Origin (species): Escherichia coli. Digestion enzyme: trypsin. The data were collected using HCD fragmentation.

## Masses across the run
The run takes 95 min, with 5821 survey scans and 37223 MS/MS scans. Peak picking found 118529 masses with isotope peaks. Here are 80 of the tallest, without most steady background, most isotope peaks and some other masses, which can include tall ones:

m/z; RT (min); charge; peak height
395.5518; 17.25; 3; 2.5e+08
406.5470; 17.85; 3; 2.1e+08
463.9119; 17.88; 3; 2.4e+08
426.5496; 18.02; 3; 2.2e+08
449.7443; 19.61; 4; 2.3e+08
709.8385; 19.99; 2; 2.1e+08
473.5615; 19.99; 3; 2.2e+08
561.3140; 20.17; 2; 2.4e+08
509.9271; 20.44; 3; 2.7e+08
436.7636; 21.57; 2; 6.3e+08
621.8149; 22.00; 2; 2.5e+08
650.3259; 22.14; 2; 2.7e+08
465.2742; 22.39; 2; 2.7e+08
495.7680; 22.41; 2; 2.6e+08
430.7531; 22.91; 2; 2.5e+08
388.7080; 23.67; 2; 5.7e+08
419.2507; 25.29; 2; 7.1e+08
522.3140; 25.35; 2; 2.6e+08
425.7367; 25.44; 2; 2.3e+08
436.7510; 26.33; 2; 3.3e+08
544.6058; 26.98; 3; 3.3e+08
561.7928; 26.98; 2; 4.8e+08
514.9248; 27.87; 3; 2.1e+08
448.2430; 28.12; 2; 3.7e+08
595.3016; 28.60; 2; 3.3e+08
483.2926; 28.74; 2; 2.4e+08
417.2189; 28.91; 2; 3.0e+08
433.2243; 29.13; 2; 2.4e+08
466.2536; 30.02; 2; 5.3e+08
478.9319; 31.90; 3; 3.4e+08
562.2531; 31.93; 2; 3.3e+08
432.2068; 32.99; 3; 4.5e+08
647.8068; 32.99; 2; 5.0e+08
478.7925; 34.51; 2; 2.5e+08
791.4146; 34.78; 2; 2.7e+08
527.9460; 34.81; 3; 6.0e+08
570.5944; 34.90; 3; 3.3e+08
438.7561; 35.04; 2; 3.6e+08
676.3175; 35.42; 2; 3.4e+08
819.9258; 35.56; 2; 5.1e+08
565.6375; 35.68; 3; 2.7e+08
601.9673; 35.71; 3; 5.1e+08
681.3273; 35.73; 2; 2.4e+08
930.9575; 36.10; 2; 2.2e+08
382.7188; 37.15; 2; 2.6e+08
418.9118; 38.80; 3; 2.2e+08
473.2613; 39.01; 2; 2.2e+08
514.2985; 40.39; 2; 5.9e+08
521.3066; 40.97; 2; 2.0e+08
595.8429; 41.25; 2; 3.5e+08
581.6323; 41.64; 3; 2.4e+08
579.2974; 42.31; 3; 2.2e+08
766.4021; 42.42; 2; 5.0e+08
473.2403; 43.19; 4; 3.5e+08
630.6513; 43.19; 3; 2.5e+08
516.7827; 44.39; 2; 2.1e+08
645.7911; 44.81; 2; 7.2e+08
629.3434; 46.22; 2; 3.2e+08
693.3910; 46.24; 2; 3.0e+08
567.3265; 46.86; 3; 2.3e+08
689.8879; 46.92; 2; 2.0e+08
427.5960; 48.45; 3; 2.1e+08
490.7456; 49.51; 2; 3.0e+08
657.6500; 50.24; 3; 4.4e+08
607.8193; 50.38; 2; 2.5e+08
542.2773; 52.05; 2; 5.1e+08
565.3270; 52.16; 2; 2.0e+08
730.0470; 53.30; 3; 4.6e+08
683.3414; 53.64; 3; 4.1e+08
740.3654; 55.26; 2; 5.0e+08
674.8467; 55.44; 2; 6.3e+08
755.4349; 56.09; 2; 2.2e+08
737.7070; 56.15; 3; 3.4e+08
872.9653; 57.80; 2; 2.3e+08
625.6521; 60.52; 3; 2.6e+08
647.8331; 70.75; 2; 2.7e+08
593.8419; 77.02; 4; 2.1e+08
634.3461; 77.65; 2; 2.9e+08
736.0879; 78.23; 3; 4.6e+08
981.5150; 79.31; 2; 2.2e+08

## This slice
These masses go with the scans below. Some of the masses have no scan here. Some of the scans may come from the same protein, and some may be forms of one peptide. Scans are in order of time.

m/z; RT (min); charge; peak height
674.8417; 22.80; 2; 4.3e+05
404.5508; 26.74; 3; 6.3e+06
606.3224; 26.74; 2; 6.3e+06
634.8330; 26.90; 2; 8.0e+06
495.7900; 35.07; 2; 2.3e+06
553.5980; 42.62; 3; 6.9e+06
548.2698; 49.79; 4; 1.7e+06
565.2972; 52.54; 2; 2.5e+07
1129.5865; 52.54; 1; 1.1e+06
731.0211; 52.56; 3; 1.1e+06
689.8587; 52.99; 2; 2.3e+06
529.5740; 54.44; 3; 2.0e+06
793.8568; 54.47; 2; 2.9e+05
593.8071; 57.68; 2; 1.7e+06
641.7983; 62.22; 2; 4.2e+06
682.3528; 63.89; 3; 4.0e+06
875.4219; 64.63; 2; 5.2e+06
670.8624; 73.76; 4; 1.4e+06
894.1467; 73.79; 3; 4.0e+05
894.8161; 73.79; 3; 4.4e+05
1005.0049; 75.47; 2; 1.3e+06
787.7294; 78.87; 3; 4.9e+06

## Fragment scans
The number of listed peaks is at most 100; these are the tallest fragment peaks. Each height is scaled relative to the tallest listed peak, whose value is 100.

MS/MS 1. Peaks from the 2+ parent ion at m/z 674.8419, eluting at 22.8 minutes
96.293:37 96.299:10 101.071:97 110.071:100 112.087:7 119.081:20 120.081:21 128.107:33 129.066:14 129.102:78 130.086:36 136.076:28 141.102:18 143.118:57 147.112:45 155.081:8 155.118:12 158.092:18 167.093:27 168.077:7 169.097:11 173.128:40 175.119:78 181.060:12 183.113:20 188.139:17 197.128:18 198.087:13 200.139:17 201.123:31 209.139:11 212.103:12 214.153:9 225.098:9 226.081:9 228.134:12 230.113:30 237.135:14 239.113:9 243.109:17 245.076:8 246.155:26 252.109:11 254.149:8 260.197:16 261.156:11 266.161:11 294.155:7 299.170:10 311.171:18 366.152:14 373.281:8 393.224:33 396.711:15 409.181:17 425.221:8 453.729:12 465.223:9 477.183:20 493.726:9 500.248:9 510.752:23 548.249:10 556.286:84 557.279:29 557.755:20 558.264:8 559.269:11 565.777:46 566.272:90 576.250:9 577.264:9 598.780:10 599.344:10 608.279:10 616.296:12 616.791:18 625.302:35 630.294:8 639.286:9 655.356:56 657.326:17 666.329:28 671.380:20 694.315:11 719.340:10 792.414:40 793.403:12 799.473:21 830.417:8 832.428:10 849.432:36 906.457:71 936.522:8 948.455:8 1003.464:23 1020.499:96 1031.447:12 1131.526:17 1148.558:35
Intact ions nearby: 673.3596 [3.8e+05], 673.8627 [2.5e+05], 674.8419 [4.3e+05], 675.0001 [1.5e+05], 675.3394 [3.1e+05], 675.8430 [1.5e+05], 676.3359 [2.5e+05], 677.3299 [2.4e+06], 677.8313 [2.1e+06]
Top candidate: VTQNGGHVYFAR
Estimated confidence: very strong
Protein: Uncharacterized electron transport protein YkgF (ykgF, P77536)
Assignments: imm Q at 101.071; imm H at 110.071; imm R-NH3 at 112.087; imm F at 120.081; imm Y at 136.076; y1-NH3+ at 158.092; a2+ at 173.128; y1+ at 175.119; b2-H2O+ at 183.113; b2+ at 201.123; internal HV-CO at 209.139; internal TQ-H2O at 212.103; internal TQ at 230.113; internal HV at 237.135; internal QN at 243.109; y2+ at 246.155; internal GGH at 252.109; internal GHV at 294.155; b3-H2O+ at 311.171; internal NGGH at 366.152; y3+ at 393.224; y6++ at 396.711; y7++ at 425.221; y8++ at 453.729; b5+ at 500.248; y9++ at 510.752; y4+ at 556.286; y10-NH3++ at 566.272; y11-H2O++ at 616.296; y11-NH3++ at 616.791; y11++ at 625.302; y5+ at 655.356; precursor-NH3++ at 666.329; y6+ at 792.414; y7+ at 849.432; y8+ at 906.457; y9-NH3+ at 1003.464; y9+ at 1020.499; y10-NH3+ at 1131.526; y10+ at 1148.558

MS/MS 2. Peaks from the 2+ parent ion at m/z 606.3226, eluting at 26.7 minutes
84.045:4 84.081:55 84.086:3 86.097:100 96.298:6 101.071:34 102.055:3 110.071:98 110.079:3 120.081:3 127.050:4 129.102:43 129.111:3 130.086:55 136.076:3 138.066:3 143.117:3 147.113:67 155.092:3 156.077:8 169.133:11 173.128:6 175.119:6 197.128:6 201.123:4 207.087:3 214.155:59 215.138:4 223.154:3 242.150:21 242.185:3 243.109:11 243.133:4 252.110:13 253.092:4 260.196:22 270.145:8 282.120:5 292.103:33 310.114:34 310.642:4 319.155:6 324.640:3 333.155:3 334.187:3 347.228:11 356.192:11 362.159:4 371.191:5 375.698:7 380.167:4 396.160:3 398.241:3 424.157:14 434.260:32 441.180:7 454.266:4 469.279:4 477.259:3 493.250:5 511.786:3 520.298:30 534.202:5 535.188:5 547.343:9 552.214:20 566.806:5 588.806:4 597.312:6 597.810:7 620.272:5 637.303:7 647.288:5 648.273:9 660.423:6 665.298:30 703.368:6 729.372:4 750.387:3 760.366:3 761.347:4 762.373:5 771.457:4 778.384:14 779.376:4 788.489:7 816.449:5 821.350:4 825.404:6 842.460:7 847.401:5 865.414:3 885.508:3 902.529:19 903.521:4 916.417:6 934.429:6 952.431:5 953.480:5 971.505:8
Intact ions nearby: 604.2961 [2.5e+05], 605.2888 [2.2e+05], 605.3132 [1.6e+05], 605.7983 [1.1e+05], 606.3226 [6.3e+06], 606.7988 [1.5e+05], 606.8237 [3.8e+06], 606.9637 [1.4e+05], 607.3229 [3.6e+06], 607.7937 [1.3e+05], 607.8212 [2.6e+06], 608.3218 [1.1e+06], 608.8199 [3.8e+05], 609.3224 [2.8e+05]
Top candidate: GDHNQLISSIK
Estimated confidence: very strong
Protein: Hydroxyacylglutathione hydrolase GloC (gloC, P75849)
Assignments: imm Q-NH3 at 84.045; imm K-NH3 at 84.081; imm L/I at 86.097; imm Q at 101.071; imm H at 110.071; y1-H2O+ at 129.102; y1-NH3+ at 130.086; y1+ at 147.113; internal IS-CO at 173.128; internal IS at 201.123; internal QL-CO at 214.155; internal QL at 242.150; y2-H2O+ at 242.185; internal NQ at 243.109; internal HN at 252.110; internal DH at 253.092; y2+ at 260.196; a3+ at 282.120; b3-H2O+ at 292.103; b3+ at 310.114; b6-NH3++ at 324.640; b6++ at 333.155; y3+ at 347.228; internal NQL at 356.192; internal HNQ at 380.167; a4+ at 396.160; b4+ at 424.157; y4+ at 434.260; internal NQLI at 469.279; internal HNQL at 493.250; y9-NH3++ at 511.786; y9++ at 520.298; b5-H2O+ at 534.202; b5-NH3+ at 535.188; y5+ at 547.343; b5+ at 552.214; precursor-H2O++ at 597.312; precursor-NH3++ at 597.810; a6+ at 637.303; b6-H2O+ at 647.288; b6-NH3+ at 648.273; y6+ at 660.423; b6+ at 665.298; a7+ at 750.387; b7-H2O+ at 760.366; y7-NH3+ at 771.457; b7+ at 778.384; y7+ at 788.489; b8-H2O+ at 847.401; b8+ at 865.414; y8-NH3+ at 885.508; y8+ at 902.529; b9-H2O+ at 934.429

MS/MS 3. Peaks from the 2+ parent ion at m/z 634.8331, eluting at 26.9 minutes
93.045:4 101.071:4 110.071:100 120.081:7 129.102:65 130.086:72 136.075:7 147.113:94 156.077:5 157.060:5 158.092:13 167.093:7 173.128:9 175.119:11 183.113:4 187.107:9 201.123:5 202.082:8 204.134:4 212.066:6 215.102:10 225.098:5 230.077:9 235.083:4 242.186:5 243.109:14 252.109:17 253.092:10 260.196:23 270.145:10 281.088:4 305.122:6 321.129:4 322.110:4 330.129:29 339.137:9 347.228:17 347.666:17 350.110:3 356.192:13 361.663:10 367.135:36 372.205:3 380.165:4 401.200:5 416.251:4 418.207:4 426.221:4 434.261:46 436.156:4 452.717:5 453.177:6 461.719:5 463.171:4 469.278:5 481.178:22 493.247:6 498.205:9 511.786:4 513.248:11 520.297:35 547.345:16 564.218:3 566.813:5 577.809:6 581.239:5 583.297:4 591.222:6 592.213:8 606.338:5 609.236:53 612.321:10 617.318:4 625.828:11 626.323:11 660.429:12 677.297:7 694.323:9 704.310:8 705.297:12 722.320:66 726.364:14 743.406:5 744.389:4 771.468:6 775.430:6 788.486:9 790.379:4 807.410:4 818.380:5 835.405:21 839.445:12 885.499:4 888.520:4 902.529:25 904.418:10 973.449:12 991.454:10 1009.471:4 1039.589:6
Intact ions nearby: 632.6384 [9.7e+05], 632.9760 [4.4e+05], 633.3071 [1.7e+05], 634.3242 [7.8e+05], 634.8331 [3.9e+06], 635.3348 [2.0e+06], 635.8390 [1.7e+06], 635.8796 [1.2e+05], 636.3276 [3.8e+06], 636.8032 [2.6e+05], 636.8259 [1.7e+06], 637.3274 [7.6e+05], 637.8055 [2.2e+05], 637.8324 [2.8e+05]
Relative to scan 2, the neutral mass is about 57.02 Da heavier. The peaks in common include scan 2's y2+, y3+, y4+, y5+, y6+, y7+, y8+ and y9++. Moved by the same mass, divided by the ion's charge: that scan's b3+ to 367.135, b4+ to 481.178, b5+ to 609.236, b6+ to 722.320, b6++ to 361.663.
Top candidate: [+57.0215]-GDHNQLISSIK
Estimated confidence: strong
Protein: Hydroxyacylglutathione hydrolase GloC (gloC, P75849)
Assignments: imm Q at 101.071; imm H at 110.071; y1-H2O+ at 129.102; y1-NH3+ at 130.086; y1+ at 147.113; internal IS-CO at 173.128; internal IS-H2O at 183.113; internal IS at 201.123; a2+ at 202.082; b2-H2O+ at 212.066; internal DH-CO at 225.098; b2+ at 230.077; y2-H2O+ at 242.186; internal NQ at 243.109; internal HN at 252.109; internal DH at 253.092; y2+ at 260.196; b5++ at 305.122; a3+ at 339.137; y3+ at 347.228; internal NQL at 356.192; b6++ at 361.663; b3+ at 367.135; internal HNQ at 380.165; y4-H2O+ at 416.251; b7++ at 418.207; y4+ at 434.261; b8-H2O++ at 452.717; b8++ at 461.719; b4-H2O+ at 463.171; internal NQLI at 469.278; b4+ at 481.178; internal HNQL at 493.247; y9-NH3++ at 511.786; y9++ at 520.297; y5+ at 547.345; y10++ at 577.809; a5+ at 581.239; b5-H2O+ at 591.222; b5-NH3+ at 592.213; b5+ at 609.236; precursor-H2O++ at 625.828; precursor-NH3++ at 626.323; y6+ at 660.429; a6+ at 694.323; b6-H2O+ at 704.310; b6-NH3+ at 705.297; b6+ at 722.320; y7+ at 788.486; a7+ at 807.410; b7-NH3+ at 818.380; b7+ at 835.405; y8-NH3+ at 885.499; y8+ at 902.529; b8-H2O+ at 904.418; b9-H2O+ at 991.454; b9+ at 1009.471; y9+ at 1039.589

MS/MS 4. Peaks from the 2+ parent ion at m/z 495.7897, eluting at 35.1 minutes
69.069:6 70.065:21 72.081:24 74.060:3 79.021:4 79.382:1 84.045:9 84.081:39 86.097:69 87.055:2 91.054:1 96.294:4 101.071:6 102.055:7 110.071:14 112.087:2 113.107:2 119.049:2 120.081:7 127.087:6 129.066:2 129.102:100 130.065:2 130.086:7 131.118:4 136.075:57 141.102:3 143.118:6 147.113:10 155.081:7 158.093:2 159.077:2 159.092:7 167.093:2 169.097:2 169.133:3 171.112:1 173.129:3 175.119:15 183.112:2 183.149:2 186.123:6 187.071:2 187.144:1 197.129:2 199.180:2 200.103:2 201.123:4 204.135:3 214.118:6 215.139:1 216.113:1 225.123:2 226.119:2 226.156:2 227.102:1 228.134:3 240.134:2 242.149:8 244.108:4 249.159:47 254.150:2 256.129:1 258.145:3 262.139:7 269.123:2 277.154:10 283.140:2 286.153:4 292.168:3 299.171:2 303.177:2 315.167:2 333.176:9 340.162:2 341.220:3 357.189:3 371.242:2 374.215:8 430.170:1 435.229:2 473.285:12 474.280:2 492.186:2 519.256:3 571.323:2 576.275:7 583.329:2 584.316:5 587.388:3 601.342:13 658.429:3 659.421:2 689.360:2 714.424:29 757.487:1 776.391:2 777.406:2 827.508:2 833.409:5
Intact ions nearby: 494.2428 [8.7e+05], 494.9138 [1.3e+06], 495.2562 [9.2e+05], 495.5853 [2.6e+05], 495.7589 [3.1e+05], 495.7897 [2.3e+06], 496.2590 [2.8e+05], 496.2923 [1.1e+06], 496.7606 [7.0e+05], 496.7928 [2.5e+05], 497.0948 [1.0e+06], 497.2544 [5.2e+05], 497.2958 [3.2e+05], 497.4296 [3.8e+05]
Top candidate: YILQVAQR
Estimated confidence: very strong
Protein: Uncharacterized electron transport protein YkgF (ykgF, P77536)
Assignments: imm V at 72.081; imm Q-NH3 at 84.045; imm L/I at 86.097; imm Q at 101.071; imm R-NH3 at 112.087; imm Y at 136.075; internal VA-CO at 143.118; y1-NH3+ at 158.093; internal VA at 171.112; y1+ at 175.119; internal AQ at 200.103; internal QV at 228.134; internal LQ at 242.149; a2+ at 249.159; b2+ at 277.154; y2-NH3+ at 286.153; internal QVA at 299.171; y2+ at 303.177; internal LQV at 341.220; y3-NH3+ at 357.189; y3+ at 374.215; y4+ at 473.285; y5-NH3+ at 584.316; y5+ at 601.342; y6+ at 714.424; y7+ at 827.508

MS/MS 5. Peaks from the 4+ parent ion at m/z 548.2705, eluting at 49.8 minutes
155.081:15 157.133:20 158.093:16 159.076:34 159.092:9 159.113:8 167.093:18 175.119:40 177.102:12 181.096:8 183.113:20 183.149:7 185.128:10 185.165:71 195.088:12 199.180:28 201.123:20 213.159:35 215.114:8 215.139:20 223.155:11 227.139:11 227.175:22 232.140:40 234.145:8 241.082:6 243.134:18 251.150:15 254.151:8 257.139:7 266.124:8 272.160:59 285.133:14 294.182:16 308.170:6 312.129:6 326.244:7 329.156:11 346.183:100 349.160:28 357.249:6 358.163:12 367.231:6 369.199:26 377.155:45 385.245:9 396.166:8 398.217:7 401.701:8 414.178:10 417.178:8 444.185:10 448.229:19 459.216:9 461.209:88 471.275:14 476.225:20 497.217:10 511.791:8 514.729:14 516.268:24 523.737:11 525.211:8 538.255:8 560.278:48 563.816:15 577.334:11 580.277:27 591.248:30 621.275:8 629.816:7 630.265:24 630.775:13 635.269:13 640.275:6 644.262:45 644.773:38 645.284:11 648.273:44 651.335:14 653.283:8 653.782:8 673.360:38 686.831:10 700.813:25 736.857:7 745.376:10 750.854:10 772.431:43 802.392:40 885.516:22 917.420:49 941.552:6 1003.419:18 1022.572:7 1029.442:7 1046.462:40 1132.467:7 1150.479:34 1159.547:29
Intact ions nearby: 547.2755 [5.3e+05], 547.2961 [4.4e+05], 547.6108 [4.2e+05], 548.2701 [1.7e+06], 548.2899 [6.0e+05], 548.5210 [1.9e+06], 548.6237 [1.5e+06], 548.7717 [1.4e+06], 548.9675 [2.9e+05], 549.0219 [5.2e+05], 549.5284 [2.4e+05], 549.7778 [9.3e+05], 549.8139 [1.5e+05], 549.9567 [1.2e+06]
Top candidate: EAGHVDGPEEFHLVIVDNGR
Estimated confidence: strong
Protein: Uncharacterized electron transport protein YkgF (ykgF, P77536)
Assignments: y1-NH3+ at 158.093; y1+ at 175.119; y2-NH3+ at 215.114; y2+ at 232.140; internal AGH at 266.124; internal LVI at 326.244; y3-NH3+ at 329.156; y3+ at 346.183; b4-H2O+ at 377.155; internal EFH-H2O at 396.166; internal FHL at 398.217; internal EFH at 414.178; y4-NH3+ at 444.185; y4+ at 461.209; b5-H2O+ at 476.225; y9++ at 511.791; y5+ at 560.278; b6-H2O+ at 591.248; internal PEEFH at 640.275; b7-H2O+ at 648.273; b12++ at 653.283; b12++ iso1 at 653.782; y6+ at 673.360; b13-H2O++ at 700.813; y7+ at 772.431; y8+ at 885.516; b10-H2O+ at 1003.419; y9+ at 1022.572; b11-H2O+ at 1150.479

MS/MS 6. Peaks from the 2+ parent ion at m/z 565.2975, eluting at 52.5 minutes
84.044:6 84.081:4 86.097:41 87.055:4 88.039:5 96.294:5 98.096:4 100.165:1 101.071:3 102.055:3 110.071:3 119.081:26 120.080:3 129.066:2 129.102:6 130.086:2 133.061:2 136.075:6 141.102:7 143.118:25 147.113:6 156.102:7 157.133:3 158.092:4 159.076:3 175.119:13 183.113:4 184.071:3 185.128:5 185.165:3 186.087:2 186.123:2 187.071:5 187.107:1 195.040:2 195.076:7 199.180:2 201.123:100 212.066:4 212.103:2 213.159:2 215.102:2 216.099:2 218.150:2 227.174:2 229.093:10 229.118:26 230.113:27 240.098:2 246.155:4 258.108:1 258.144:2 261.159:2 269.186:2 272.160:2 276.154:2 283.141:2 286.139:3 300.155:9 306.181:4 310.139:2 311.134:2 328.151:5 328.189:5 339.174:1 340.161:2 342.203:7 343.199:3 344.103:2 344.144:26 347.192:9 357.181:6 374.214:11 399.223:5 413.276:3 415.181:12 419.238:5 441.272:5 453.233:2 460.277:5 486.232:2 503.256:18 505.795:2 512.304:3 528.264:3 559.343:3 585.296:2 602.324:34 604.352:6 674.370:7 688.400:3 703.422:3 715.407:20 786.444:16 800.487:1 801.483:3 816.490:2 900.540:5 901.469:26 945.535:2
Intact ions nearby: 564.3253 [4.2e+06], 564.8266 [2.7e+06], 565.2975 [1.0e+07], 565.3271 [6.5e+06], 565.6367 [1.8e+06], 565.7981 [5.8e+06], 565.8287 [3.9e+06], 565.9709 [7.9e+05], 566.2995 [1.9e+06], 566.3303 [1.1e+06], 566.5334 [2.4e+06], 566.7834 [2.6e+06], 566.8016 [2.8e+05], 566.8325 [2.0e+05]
Top candidate: DIDALVEQAR
Estimated confidence: very strong
Protein: Uncharacterized protein YbeL (ybeL, P0AAU1)
Assignments: imm E-H2O at 84.044; imm L/I at 86.097; a1+ at 88.039; imm Q at 101.071; imm E at 102.055; internal AL-CO at 157.133; y1-NH3+ at 158.092; internal DA-CO at 159.076; y1+ at 175.119; internal AL at 185.128; internal LV-CO at 185.165; internal DA at 187.071; a2+ at 201.123; internal LV at 213.159; b2+ at 229.118; internal EQ-H2O at 240.098; y2+ at 246.155; internal EQ at 258.108; internal IDA at 300.155; internal LVE at 342.203; b3+ at 344.144; y3+ at 374.214; internal DALV at 399.223; b4+ at 415.181; y4-NH3+ at 486.232; y4+ at 503.256; b5+ at 528.264; y5-NH3+ at 585.296; y5+ at 602.324; y6+ at 715.407; y7+ at 786.444; y8+ at 901.469
Further peaks fit a co-eluting peptide: TQLIDVIAEK/2 at m/z 565.33, with y1+ at 147.113; b2+ at 230.113; y2+ at 276.154; b3+ at 343.199; y3+ at 347.192; y4+ at 460.277; y5+ at 559.343; y6+ at 674.370; y8+ at 900.540

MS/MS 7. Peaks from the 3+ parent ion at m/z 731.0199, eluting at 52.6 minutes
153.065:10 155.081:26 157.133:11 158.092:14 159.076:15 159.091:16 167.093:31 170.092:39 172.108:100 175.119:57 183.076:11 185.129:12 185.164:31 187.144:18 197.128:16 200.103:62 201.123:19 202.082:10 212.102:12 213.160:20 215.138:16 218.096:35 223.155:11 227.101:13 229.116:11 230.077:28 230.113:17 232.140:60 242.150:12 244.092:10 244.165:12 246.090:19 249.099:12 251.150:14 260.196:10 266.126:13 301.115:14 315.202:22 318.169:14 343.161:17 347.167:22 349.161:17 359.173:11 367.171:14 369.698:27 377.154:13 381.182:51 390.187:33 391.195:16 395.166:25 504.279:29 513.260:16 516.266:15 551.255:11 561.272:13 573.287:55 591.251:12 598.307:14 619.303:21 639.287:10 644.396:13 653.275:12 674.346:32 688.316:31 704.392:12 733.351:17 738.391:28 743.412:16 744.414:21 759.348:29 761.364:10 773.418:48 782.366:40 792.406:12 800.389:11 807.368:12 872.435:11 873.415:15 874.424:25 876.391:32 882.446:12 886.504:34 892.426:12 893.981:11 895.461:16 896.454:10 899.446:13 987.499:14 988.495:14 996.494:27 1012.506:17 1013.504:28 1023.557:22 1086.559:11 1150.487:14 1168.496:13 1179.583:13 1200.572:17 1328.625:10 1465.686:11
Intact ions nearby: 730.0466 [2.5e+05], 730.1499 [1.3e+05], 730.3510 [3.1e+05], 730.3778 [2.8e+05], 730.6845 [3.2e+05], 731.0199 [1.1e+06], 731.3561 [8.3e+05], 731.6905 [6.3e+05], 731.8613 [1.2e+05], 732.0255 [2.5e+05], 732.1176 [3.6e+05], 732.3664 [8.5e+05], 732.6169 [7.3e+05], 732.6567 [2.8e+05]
Against scan 5, this peptide measures about 0.98 Da heavier. Shared peaks include that scan's b12++, y1+ and y2+. Moved by the same mass: that scan's y3+ to 347.167, y5+ to 561.272, y6+ to 674.346, y7+ to 773.418, y8+ to 886.504.
Top candidate: EAGHVDGPEEFHLVIVDN[+0.9840]GR
Estimated confidence: strong
Protein: Uncharacterized electron transport protein YkgF (ykgF, P77536)
Assignments: y1-NH3+ at 158.092; y1+ at 175.119; b2-H2O+ at 183.076; a3+ at 230.113; y2+ at 232.140; internal AGH at 266.126; y3+ at 347.167; a4+ at 367.171; b4-H2O+ at 377.154; b4+ at 395.166; y5+ at 561.272; b6-H2O+ at 591.251; b12++ at 653.275; y6+ at 674.346; b14++ at 759.348; y7+ at 773.418; y8+ at 886.504; y9+ at 1023.557; b11-H2O+ at 1150.487; b11+ at 1168.496

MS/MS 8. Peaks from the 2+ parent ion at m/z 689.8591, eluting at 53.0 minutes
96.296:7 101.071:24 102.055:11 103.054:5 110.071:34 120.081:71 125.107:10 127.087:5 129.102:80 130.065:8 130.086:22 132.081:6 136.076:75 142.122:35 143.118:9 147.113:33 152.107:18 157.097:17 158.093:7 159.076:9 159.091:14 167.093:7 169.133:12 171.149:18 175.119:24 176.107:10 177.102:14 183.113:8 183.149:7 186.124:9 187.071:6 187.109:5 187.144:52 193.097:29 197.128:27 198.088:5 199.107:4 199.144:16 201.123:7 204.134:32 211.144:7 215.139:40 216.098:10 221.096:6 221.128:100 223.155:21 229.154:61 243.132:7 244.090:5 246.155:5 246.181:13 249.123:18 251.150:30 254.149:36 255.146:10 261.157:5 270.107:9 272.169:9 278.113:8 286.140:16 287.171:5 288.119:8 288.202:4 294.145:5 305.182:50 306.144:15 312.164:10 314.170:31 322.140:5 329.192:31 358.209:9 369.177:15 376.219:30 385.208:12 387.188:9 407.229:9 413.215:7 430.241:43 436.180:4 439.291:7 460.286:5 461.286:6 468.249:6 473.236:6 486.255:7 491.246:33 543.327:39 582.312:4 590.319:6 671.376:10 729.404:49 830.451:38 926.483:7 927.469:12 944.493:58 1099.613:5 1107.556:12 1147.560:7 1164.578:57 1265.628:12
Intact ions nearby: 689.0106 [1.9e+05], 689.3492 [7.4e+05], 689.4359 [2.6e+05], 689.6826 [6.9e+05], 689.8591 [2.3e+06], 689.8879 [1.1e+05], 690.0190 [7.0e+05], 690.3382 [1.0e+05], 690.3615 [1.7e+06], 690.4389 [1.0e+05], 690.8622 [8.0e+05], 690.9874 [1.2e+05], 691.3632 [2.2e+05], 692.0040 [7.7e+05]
Top candidate: LTGYNTWLTGPR
Estimated confidence: very strong
Protein: Uncharacterized electron transport protein YkgF (ykgF, P77536)
Assignments: imm Y at 136.076; y1-NH3+ at 158.093; imm W at 159.091; y1+ at 175.119; a2+ at 187.144; b2-H2O+ at 197.128; b2+ at 215.139; b3-H2O+ at 254.149; y2-NH3+ at 255.146; y2+ at 272.169; y3-NH3+ at 312.164; internal TGY at 322.140; y3+ at 329.192; y4-NH3+ at 413.215; y4+ at 430.241; internal TGYN at 436.180; y5+ at 543.327; y6+ at 729.404; y7+ at 830.451; y8-H2O+ at 926.483; y8-NH3+ at 927.469; y8+ at 944.493; b10+ at 1107.556; y10-NH3+ at 1147.560; y10+ at 1164.578; y11+ at 1265.628

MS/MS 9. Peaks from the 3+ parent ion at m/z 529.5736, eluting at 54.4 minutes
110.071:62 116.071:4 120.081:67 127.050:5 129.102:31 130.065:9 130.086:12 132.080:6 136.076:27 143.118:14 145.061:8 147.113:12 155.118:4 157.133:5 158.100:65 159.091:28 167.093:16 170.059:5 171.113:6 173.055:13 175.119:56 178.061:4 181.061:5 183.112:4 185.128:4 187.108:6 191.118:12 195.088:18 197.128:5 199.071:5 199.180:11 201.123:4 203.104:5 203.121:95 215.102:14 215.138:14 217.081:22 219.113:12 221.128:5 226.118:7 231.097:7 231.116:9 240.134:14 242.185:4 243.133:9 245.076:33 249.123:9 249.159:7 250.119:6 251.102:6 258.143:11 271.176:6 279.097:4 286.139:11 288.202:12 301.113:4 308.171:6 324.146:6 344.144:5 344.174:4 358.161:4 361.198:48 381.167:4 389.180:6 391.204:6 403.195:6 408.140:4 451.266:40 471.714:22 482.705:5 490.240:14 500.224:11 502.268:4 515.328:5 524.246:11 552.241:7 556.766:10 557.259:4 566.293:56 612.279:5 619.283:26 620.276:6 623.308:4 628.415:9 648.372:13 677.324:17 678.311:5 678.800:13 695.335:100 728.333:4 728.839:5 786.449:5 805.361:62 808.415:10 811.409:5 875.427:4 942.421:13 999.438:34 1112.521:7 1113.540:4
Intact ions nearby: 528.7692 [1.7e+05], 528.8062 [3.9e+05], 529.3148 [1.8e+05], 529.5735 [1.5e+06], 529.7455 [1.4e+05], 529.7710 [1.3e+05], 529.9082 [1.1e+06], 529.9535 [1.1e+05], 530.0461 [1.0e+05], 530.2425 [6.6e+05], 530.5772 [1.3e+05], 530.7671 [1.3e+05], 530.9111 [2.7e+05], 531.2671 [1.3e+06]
Top candidate: MVDELGHWEEWR
Estimated confidence: very strong
Protein: Uncharacterized electron transport protein YkgF (ykgF, P77536)
Assignments: imm H at 110.071; imm W at 159.091; y1+ at 175.119; a2+ at 203.121; b2+ at 231.116; internal LGH at 308.171; internal VDE at 344.144; y2-NH3+ at 344.174; internal DEL at 358.161; y2+ at 361.198; internal GHW at 381.167; y6++ at 471.714; y3+ at 490.240; y7++ at 500.224; y8++ at 556.766; y9-H2O++ at 612.279; y4+ at 619.283; y10++ at 678.800; y11++ at 728.333; y11++ iso1 at 728.839; y5+ at 805.361; y6+ at 942.421; y7+ at 999.438; y8+ at 1112.521

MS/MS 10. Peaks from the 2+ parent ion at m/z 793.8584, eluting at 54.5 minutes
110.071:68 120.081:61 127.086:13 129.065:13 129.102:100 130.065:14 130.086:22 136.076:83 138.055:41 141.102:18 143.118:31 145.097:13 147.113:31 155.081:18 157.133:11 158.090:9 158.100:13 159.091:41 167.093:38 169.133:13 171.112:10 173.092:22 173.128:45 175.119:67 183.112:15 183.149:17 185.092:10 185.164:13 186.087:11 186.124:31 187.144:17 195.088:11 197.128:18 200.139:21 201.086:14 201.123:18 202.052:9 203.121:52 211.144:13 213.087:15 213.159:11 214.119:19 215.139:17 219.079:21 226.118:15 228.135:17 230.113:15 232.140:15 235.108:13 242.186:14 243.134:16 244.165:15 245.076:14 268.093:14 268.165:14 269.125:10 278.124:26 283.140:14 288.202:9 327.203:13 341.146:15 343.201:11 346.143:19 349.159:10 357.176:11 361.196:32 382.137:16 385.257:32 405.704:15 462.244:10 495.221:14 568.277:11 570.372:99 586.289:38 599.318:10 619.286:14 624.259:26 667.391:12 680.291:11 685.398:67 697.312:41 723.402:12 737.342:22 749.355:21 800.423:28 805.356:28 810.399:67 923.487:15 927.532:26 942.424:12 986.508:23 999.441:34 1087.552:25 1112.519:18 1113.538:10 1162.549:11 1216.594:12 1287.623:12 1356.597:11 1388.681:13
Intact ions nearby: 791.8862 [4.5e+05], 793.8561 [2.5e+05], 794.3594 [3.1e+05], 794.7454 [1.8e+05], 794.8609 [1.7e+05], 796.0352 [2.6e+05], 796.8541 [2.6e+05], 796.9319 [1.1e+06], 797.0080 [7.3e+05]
The same neutral mass as scan 9, at another charge and at about the same time. Shared peaks include that scan's y1+, y2+, y4+, y5+, y6+, y7+ and y8+.
Top candidate: MVDELGHWEEWR
Estimated confidence: very strong
Protein: Uncharacterized electron transport protein YkgF (ykgF, P77536)
Assignments: imm H at 110.071; y1-NH3+ at 158.090; imm W at 159.091; y1+ at 175.119; a2+ at 203.121; b3+ at 346.143; y2+ at 361.196; y4+ at 619.286; y5+ at 805.356; y6+ at 942.424; y7+ at 999.441; y8+ at 1112.519; y10+ at 1356.597

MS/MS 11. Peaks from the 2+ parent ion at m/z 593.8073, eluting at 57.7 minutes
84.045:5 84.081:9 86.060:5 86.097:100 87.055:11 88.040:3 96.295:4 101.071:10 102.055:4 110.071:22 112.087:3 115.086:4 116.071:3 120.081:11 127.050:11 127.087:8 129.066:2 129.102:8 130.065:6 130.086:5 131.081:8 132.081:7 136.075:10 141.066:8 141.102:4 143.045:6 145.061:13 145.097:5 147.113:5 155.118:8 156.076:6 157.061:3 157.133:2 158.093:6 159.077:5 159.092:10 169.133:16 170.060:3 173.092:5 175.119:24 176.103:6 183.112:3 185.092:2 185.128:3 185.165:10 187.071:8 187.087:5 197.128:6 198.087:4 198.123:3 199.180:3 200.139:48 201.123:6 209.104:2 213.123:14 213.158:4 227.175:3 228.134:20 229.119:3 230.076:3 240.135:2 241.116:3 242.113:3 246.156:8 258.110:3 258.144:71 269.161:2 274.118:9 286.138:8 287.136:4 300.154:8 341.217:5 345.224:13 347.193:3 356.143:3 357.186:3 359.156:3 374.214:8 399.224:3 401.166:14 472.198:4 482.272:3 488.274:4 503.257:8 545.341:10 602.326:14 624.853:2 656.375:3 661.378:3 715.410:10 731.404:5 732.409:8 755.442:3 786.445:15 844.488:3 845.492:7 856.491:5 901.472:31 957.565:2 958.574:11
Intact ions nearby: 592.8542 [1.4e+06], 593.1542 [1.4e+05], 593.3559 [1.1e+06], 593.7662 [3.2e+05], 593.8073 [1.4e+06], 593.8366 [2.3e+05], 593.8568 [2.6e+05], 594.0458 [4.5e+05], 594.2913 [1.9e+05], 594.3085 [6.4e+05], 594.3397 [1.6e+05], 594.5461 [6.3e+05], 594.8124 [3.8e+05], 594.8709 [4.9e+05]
Against scan 6, this peptide measures about 57.02 Da heavier. The peaks in common include that scan's y1+, y2+, y3+, y4+, y5+, y6+, y7+ and y8+. Shifted by that mass: that scan's b2+ to 286.138, b3+ to 401.166.
Top candidate: [+57.0215]-DIDALVEQAR
Estimated confidence: moderate
Protein: Uncharacterized protein YbeL (ybeL, P0AAU1), if the peptide is right
Assignments: imm E-H2O at 84.045; imm L/I at 86.097; imm D at 88.040; imm Q at 101.071; imm E at 102.055; imm R-NH3 at 112.087; a1+ at 145.061; y1-NH3+ at 158.093; y1+ at 175.119; y2+ at 246.156; a2+ at 258.144; b2+ at 286.138; internal IDA at 300.154; y3-NH3+ at 357.186; y3+ at 374.214; internal DALV at 399.224; b3+ at 401.166; y4+ at 503.257; y5+ at 602.326; y6+ at 715.410; y7+ at 786.445; y8+ at 901.472

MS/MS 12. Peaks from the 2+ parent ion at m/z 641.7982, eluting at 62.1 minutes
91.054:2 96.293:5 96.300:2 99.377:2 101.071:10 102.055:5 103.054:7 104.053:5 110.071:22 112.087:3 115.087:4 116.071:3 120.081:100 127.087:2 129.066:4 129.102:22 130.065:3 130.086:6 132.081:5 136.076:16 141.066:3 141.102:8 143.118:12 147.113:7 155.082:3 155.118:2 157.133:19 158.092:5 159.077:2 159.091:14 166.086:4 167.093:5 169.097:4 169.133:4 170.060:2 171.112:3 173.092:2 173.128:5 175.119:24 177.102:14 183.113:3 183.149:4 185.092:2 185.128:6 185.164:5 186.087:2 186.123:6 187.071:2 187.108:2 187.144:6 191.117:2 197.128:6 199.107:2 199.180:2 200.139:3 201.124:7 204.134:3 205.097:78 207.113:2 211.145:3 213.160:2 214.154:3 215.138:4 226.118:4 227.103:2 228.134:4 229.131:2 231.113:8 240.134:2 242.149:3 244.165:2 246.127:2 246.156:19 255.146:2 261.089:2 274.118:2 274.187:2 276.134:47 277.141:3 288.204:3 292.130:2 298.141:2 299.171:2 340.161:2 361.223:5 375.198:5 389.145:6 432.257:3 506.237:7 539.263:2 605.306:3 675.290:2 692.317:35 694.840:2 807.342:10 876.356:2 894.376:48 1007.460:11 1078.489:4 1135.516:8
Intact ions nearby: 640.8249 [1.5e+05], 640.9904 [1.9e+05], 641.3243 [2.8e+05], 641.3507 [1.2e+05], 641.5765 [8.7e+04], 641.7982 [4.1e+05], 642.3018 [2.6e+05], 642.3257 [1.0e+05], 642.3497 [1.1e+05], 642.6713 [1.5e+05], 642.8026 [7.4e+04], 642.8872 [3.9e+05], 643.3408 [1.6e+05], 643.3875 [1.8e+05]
Top candidate: FGAISDWMEAR
Estimated confidence: very strong
Protein: Uncharacterized electron transport protein YkgF (ykgF, P77536)
Assignments: internal GA-CO at 101.071; imm E at 102.055; imm M at 104.053; imm R-NH3 at 112.087; imm F at 120.081; internal GA at 129.066; internal AI-CO at 157.133; y1-NH3+ at 158.092; imm W at 159.091; internal IS-CO at 173.128; y1+ at 175.119; a2+ at 177.102; internal IS-H2O at 183.113; internal AI at 185.128; internal IS at 201.124; b2+ at 205.097; y2-NH3+ at 229.131; internal GAI at 242.149; y2+ at 246.156; internal ME at 261.089; b3+ at 276.134; y3+ at 375.198; internal SDW at 389.145; y4+ at 506.237; y5-NH3+ at 675.290; y5+ at 692.317; y6+ at 807.342; y7+ at 894.376; y8+ at 1007.460; y9+ at 1078.489; y10+ at 1135.516

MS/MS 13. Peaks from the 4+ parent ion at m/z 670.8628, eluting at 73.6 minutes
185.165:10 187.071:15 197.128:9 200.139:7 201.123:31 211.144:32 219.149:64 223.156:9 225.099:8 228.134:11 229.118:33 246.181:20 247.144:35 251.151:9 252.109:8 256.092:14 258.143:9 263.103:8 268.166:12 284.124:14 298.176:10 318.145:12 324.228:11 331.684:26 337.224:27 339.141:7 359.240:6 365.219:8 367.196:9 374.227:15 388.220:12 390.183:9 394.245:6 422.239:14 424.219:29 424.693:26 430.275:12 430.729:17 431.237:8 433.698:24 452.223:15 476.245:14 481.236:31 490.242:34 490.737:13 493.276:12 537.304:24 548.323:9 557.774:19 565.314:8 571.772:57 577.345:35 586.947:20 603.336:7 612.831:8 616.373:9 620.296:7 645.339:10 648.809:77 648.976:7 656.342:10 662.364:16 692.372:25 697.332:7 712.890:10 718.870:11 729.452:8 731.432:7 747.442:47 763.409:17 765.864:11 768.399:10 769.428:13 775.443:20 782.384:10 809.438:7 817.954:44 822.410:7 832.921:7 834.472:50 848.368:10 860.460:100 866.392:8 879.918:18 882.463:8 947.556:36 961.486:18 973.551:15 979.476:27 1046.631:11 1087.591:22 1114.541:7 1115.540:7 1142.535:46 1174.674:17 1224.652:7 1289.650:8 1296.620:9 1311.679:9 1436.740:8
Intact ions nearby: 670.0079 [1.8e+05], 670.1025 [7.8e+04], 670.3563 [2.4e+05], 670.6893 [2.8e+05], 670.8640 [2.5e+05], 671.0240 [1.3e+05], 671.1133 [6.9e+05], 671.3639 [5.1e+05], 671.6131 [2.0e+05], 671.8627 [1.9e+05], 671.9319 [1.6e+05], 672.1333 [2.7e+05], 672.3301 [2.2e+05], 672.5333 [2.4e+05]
Top candidate: HIGGHGYGSIYPGPIGAVISPLLGGYK
Estimated confidence: very strong
Protein: Uncharacterized electron transport protein YkgF (ykgF, P77536)
Assignments: a2+ at 223.156; internal IGG at 228.134; b2+ at 251.151; internal GGH at 252.109; internal GSI at 258.143; internal GPI at 268.166; internal ISP at 298.176; internal YPG at 318.145; internal PLL at 324.228; internal PGPI at 365.219; y3+ at 367.196; y7++ at 374.227; b8++ at 390.183; internal PGPIG at 422.239; y4+ at 424.219; b9-H2O++ at 424.693; b9++ at 433.698; b10-H2O++ at 481.236; b10++ at 490.242; internal PGPIGA at 493.276; y5+ at 537.304; b11++ at 571.772; b12++ at 620.296; b20+++ at 645.339; b13++ at 648.809; b14++ at 697.332; y7+ at 747.442; b16++ at 782.384; y8+ at 834.472; b9-H2O+ at 848.368; b9+ at 866.392; y9+ at 947.556; b10+ at 979.476; y10+ at 1046.631; a11+ at 1114.541; a11+ iso1 at 1115.540; b11+ at 1142.535; y12+ at 1174.674; b13+ at 1296.620

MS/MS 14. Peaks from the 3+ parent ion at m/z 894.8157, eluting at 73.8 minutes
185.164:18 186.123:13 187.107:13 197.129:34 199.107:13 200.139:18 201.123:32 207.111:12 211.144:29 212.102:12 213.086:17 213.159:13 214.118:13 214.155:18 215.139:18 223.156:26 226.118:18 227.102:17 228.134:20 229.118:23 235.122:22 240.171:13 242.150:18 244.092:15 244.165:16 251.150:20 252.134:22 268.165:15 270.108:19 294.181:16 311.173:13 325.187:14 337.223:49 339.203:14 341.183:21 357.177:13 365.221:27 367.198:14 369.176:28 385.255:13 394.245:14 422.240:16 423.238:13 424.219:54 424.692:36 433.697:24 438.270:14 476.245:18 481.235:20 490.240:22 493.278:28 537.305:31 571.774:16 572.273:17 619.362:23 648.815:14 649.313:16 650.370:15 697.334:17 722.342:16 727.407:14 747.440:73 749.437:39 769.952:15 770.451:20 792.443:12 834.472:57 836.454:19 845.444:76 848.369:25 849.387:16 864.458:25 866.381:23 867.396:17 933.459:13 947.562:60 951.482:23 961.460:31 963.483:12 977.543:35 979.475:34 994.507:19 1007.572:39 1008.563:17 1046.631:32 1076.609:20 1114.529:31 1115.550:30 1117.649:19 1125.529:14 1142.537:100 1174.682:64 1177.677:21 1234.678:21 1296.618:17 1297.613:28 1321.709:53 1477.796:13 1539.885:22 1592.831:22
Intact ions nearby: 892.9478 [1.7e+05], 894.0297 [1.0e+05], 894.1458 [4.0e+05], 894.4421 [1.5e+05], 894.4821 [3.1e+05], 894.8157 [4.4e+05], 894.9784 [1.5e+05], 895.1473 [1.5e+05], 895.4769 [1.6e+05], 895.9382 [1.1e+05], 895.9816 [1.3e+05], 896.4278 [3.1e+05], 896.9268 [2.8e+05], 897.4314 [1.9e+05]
Top candidate: HIGGHGYGSIYPGPIGAVISPLLGGYK with an M+2 precursor
Estimated confidence: very strong
Protein: Uncharacterized electron transport protein YkgF (ykgF, P77536)
Assignments: a2+ at 223.156; internal IGG at 228.134; internal IGA at 242.150; b2+ at 251.150; internal PGP at 252.134; internal GPI at 268.165; internal GPIG at 325.187; internal PIGA at 339.203; y3+ at 367.198; internal PGPIG at 422.240; y4+ at 424.219; b9-H2O++ at 424.692; b9++ at 433.697; internal PIGAV at 438.270; b10-H2O++ at 481.235; b10++ at 490.240; internal PGPIGA at 493.278; y5+ at 537.305; b11++ at 571.774; b11++ iso1 at 572.273; b13++ at 648.815; b13++ iso1 at 649.313; b14++ at 697.334; b7+ at 722.342; y7+ at 747.440; y16++ at 769.952; y16++ iso1 at 770.451; y8+ at 834.472; b9-H2O+ at 848.369; b9+ at 866.381; y9+ at 947.562; a10+ at 951.482; b10-H2O+ at 961.460; b10+ at 979.475; y10+ at 1046.631; y11+ at 1117.649; b11+ at 1142.537; y12+ at 1174.682; b13+ at 1296.618; b13+ iso1 at 1297.613

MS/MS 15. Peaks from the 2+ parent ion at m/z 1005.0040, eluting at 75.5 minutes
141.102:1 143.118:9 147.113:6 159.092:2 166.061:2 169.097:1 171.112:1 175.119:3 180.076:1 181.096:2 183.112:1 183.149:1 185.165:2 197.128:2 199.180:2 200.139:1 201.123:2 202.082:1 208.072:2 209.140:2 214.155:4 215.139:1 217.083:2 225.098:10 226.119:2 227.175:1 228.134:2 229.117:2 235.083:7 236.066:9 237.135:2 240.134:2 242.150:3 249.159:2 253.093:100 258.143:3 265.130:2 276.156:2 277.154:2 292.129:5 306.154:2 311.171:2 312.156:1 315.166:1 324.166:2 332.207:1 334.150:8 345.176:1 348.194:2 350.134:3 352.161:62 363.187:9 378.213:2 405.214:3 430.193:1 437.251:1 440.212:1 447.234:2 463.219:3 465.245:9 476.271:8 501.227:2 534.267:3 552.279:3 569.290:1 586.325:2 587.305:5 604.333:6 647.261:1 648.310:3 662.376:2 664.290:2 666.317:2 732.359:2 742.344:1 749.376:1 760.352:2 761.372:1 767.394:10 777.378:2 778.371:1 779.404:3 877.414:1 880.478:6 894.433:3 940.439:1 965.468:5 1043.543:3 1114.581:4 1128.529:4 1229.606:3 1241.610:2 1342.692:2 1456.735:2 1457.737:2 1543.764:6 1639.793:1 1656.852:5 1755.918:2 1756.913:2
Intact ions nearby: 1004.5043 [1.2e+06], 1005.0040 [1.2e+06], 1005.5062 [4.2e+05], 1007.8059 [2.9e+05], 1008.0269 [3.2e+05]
Top candidate: DHVLSNLDAYLYQLSEK with an M+1 precursor
Estimated confidence: very strong
Protein: Uncharacterized electron transport protein YkgF (ykgF, P77536)
Assignments: y1+ at 147.113; internal LS-H2O at 183.112; internal NL-CO at 200.139; internal LS at 201.123; internal SN at 202.082; internal HV-CO at 209.140; internal QL-CO at 214.155; internal SE at 217.083; a2+ at 225.098; internal NL at 228.134; internal LD at 229.117; b2-H2O+ at 235.083; internal HV at 237.135; internal QL at 242.150; internal YL-CO at 249.159; b2+ at 253.093; y2-H2O+ at 258.143; y2+ at 276.156; internal YL at 277.154; internal YQ at 292.129; internal LSN at 315.166; a3+ at 324.166; b3-H2O+ at 334.150; y3-H2O+ at 345.176; internal AYL at 348.194; internal DAY at 350.134; b3+ at 352.161; y3+ at 363.187; internal LYQ at 405.214; internal SNLD at 430.193; a4+ at 437.251; b4-H2O+ at 447.234; internal LDAY at 463.219; b4+ at 465.245; y4+ at 476.271; b5-H2O+ at 534.267; b5+ at 552.279; y5-H2O+ at 586.325; y5-NH3+ at 587.305; y5+ at 604.333; b6-H2O+ at 648.310; b6+ at 666.317; y6-H2O+ at 749.376; y6+ at 767.394; b7+ at 779.404; b8-NH3+ at 877.414; y7+ at 880.478; b8+ at 894.433; b9+ at 965.468; y8+ at 1043.543; y9+ at 1114.581; b10+ at 1128.529; y10+ at 1229.606; b11+ at 1241.610; y11+ at 1342.692; y12+ at 1456.735; y12+ iso1 at 1457.737; y13+ at 1543.764; y14+ at 1656.852; y15+ at 1755.918; y15+ iso1 at 1756.913

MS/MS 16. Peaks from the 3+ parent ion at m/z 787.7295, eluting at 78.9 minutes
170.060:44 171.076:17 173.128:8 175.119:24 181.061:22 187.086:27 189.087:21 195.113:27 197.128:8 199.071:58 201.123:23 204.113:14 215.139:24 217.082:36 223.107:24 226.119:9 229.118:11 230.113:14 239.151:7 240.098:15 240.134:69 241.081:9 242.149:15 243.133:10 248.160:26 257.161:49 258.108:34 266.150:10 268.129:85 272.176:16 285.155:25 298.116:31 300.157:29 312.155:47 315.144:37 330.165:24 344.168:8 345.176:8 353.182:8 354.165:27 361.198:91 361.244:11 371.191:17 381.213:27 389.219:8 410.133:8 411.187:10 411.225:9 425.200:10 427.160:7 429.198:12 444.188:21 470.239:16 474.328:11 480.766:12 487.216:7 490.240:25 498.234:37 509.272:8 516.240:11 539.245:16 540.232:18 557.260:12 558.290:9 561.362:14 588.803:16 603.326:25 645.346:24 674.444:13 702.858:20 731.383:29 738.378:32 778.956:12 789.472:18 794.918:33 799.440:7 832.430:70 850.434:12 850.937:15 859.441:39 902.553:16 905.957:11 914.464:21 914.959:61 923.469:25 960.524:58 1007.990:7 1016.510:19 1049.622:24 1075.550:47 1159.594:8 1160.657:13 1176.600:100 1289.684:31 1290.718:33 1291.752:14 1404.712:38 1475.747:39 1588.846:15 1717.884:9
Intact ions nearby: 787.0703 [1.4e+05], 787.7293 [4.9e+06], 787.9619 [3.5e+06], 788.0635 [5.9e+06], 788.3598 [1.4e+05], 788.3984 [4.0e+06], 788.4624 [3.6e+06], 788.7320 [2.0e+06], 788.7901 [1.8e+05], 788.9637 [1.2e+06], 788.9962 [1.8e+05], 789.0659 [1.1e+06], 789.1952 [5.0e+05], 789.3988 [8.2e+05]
Top candidate: ESLWQELADITDKTQLEWR
Estimated confidence: very strong
Protein: Uncharacterized protein YbeL (ybeL, P0AAU1)
Assignments: internal SL-CO at 173.128; y1+ at 175.119; a2+ at 189.087; internal IT-H2O at 197.128; b2-H2O+ at 199.071; internal SL at 201.123; internal IT at 215.139; b2+ at 217.082; internal DI at 229.118; internal TQ at 230.113; internal QE-H2O at 240.098; internal QL at 242.149; internal EL at 243.133; internal QE at 258.108; internal LAD at 300.157; b3-H2O+ at 312.155; internal WQ at 315.144; b3+ at 330.165; y2-NH3+ at 344.168; internal TDK at 345.176; internal QEL-H2O at 353.182; y2+ at 361.198; internal QEL at 371.191; internal ELAD at 429.198; internal WQE at 444.188; y7++ at 480.766; y3+ at 490.240; b4-H2O+ at 498.234; b4+ at 516.240; y9++ at 588.803; y4+ at 603.326; y10++ at 645.346; y11++ at 702.858; y5+ at 731.383; y12++ at 738.378; y13++ at 794.918; y6+ at 832.430; y14-H2O++ at 850.434; y14-H2O++ iso1 at 850.937; y14++ at 859.441; y15-H2O++ at 914.464; y15-NH3++ at 914.959; y15++ at 923.469; y7+ at 960.524; y16-NH3++ at 1007.990; y16++ at 1016.510; y8+ at 1075.550; y9+ at 1176.600; y10+ at 1289.684; y11+ at 1404.712; y12+ at 1475.747; y14+ at 1717.884

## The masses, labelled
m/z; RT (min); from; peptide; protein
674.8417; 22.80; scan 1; VTQNGGHVYFAR; ykgF
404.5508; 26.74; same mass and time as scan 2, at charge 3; GDHNQLISSIK; gloC
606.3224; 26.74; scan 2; GDHNQLISSIK; gloC
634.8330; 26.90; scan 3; [+57.0215]-GDHNQLISSIK; gloC
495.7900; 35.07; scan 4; YILQVAQR; ykgF
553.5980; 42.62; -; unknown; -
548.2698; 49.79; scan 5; EAGHVDGPEEFHLVIVDNGR; ykgF
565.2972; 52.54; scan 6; DIDALVEQAR; ybeL
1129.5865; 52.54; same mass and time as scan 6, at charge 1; DIDALVEQAR; ybeL
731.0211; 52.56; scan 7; EAGHVDGPEEFHLVIVDN[+0.9840]GR; ykgF
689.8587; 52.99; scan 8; LTGYNTWLTGPR; ykgF
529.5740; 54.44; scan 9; MVDELGHWEEWR; ykgF
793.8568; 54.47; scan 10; MVDELGHWEEWR; ykgF
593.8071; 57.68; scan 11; [+57.0215]-DIDALVEQAR (uncertain); ybeL, if the peptide is right
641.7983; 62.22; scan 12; FGAISDWMEAR; ykgF
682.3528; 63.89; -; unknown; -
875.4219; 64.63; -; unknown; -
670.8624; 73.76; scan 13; HIGGHGYGSIYPGPIGAVISPLLGGYK; ykgF
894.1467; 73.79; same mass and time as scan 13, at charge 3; HIGGHGYGSIYPGPIGAVISPLLGGYK; ykgF
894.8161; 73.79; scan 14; HIGGHGYGSIYPGPIGAVISPLLGGYK with an M+2 precursor; ykgF
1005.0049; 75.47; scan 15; DHVLSNLDAYLYQLSEK with an M+1 precursor; ykgF
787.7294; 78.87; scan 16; ESLWQELADITDKTQLEWR; ybeL

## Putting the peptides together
- Scans 1, 4, 5, 7, 8, 9, 10, 12, 13, 14 and 15: 8 peptides of Uncharacterized electron transport protein YkgF (ykgF, P77536). These scans cover residues 41-52, 60-88, 96-103, 267-298, 327-353 and 440-450 of its 475 residues.
- Scans 6 and 16: 2 peptides of Uncharacterized protein YbeL (ybeL, P0AAU1). These scans cover residues 25-34 and 84-102 of its 160 residues. Scan 11 may belong here too.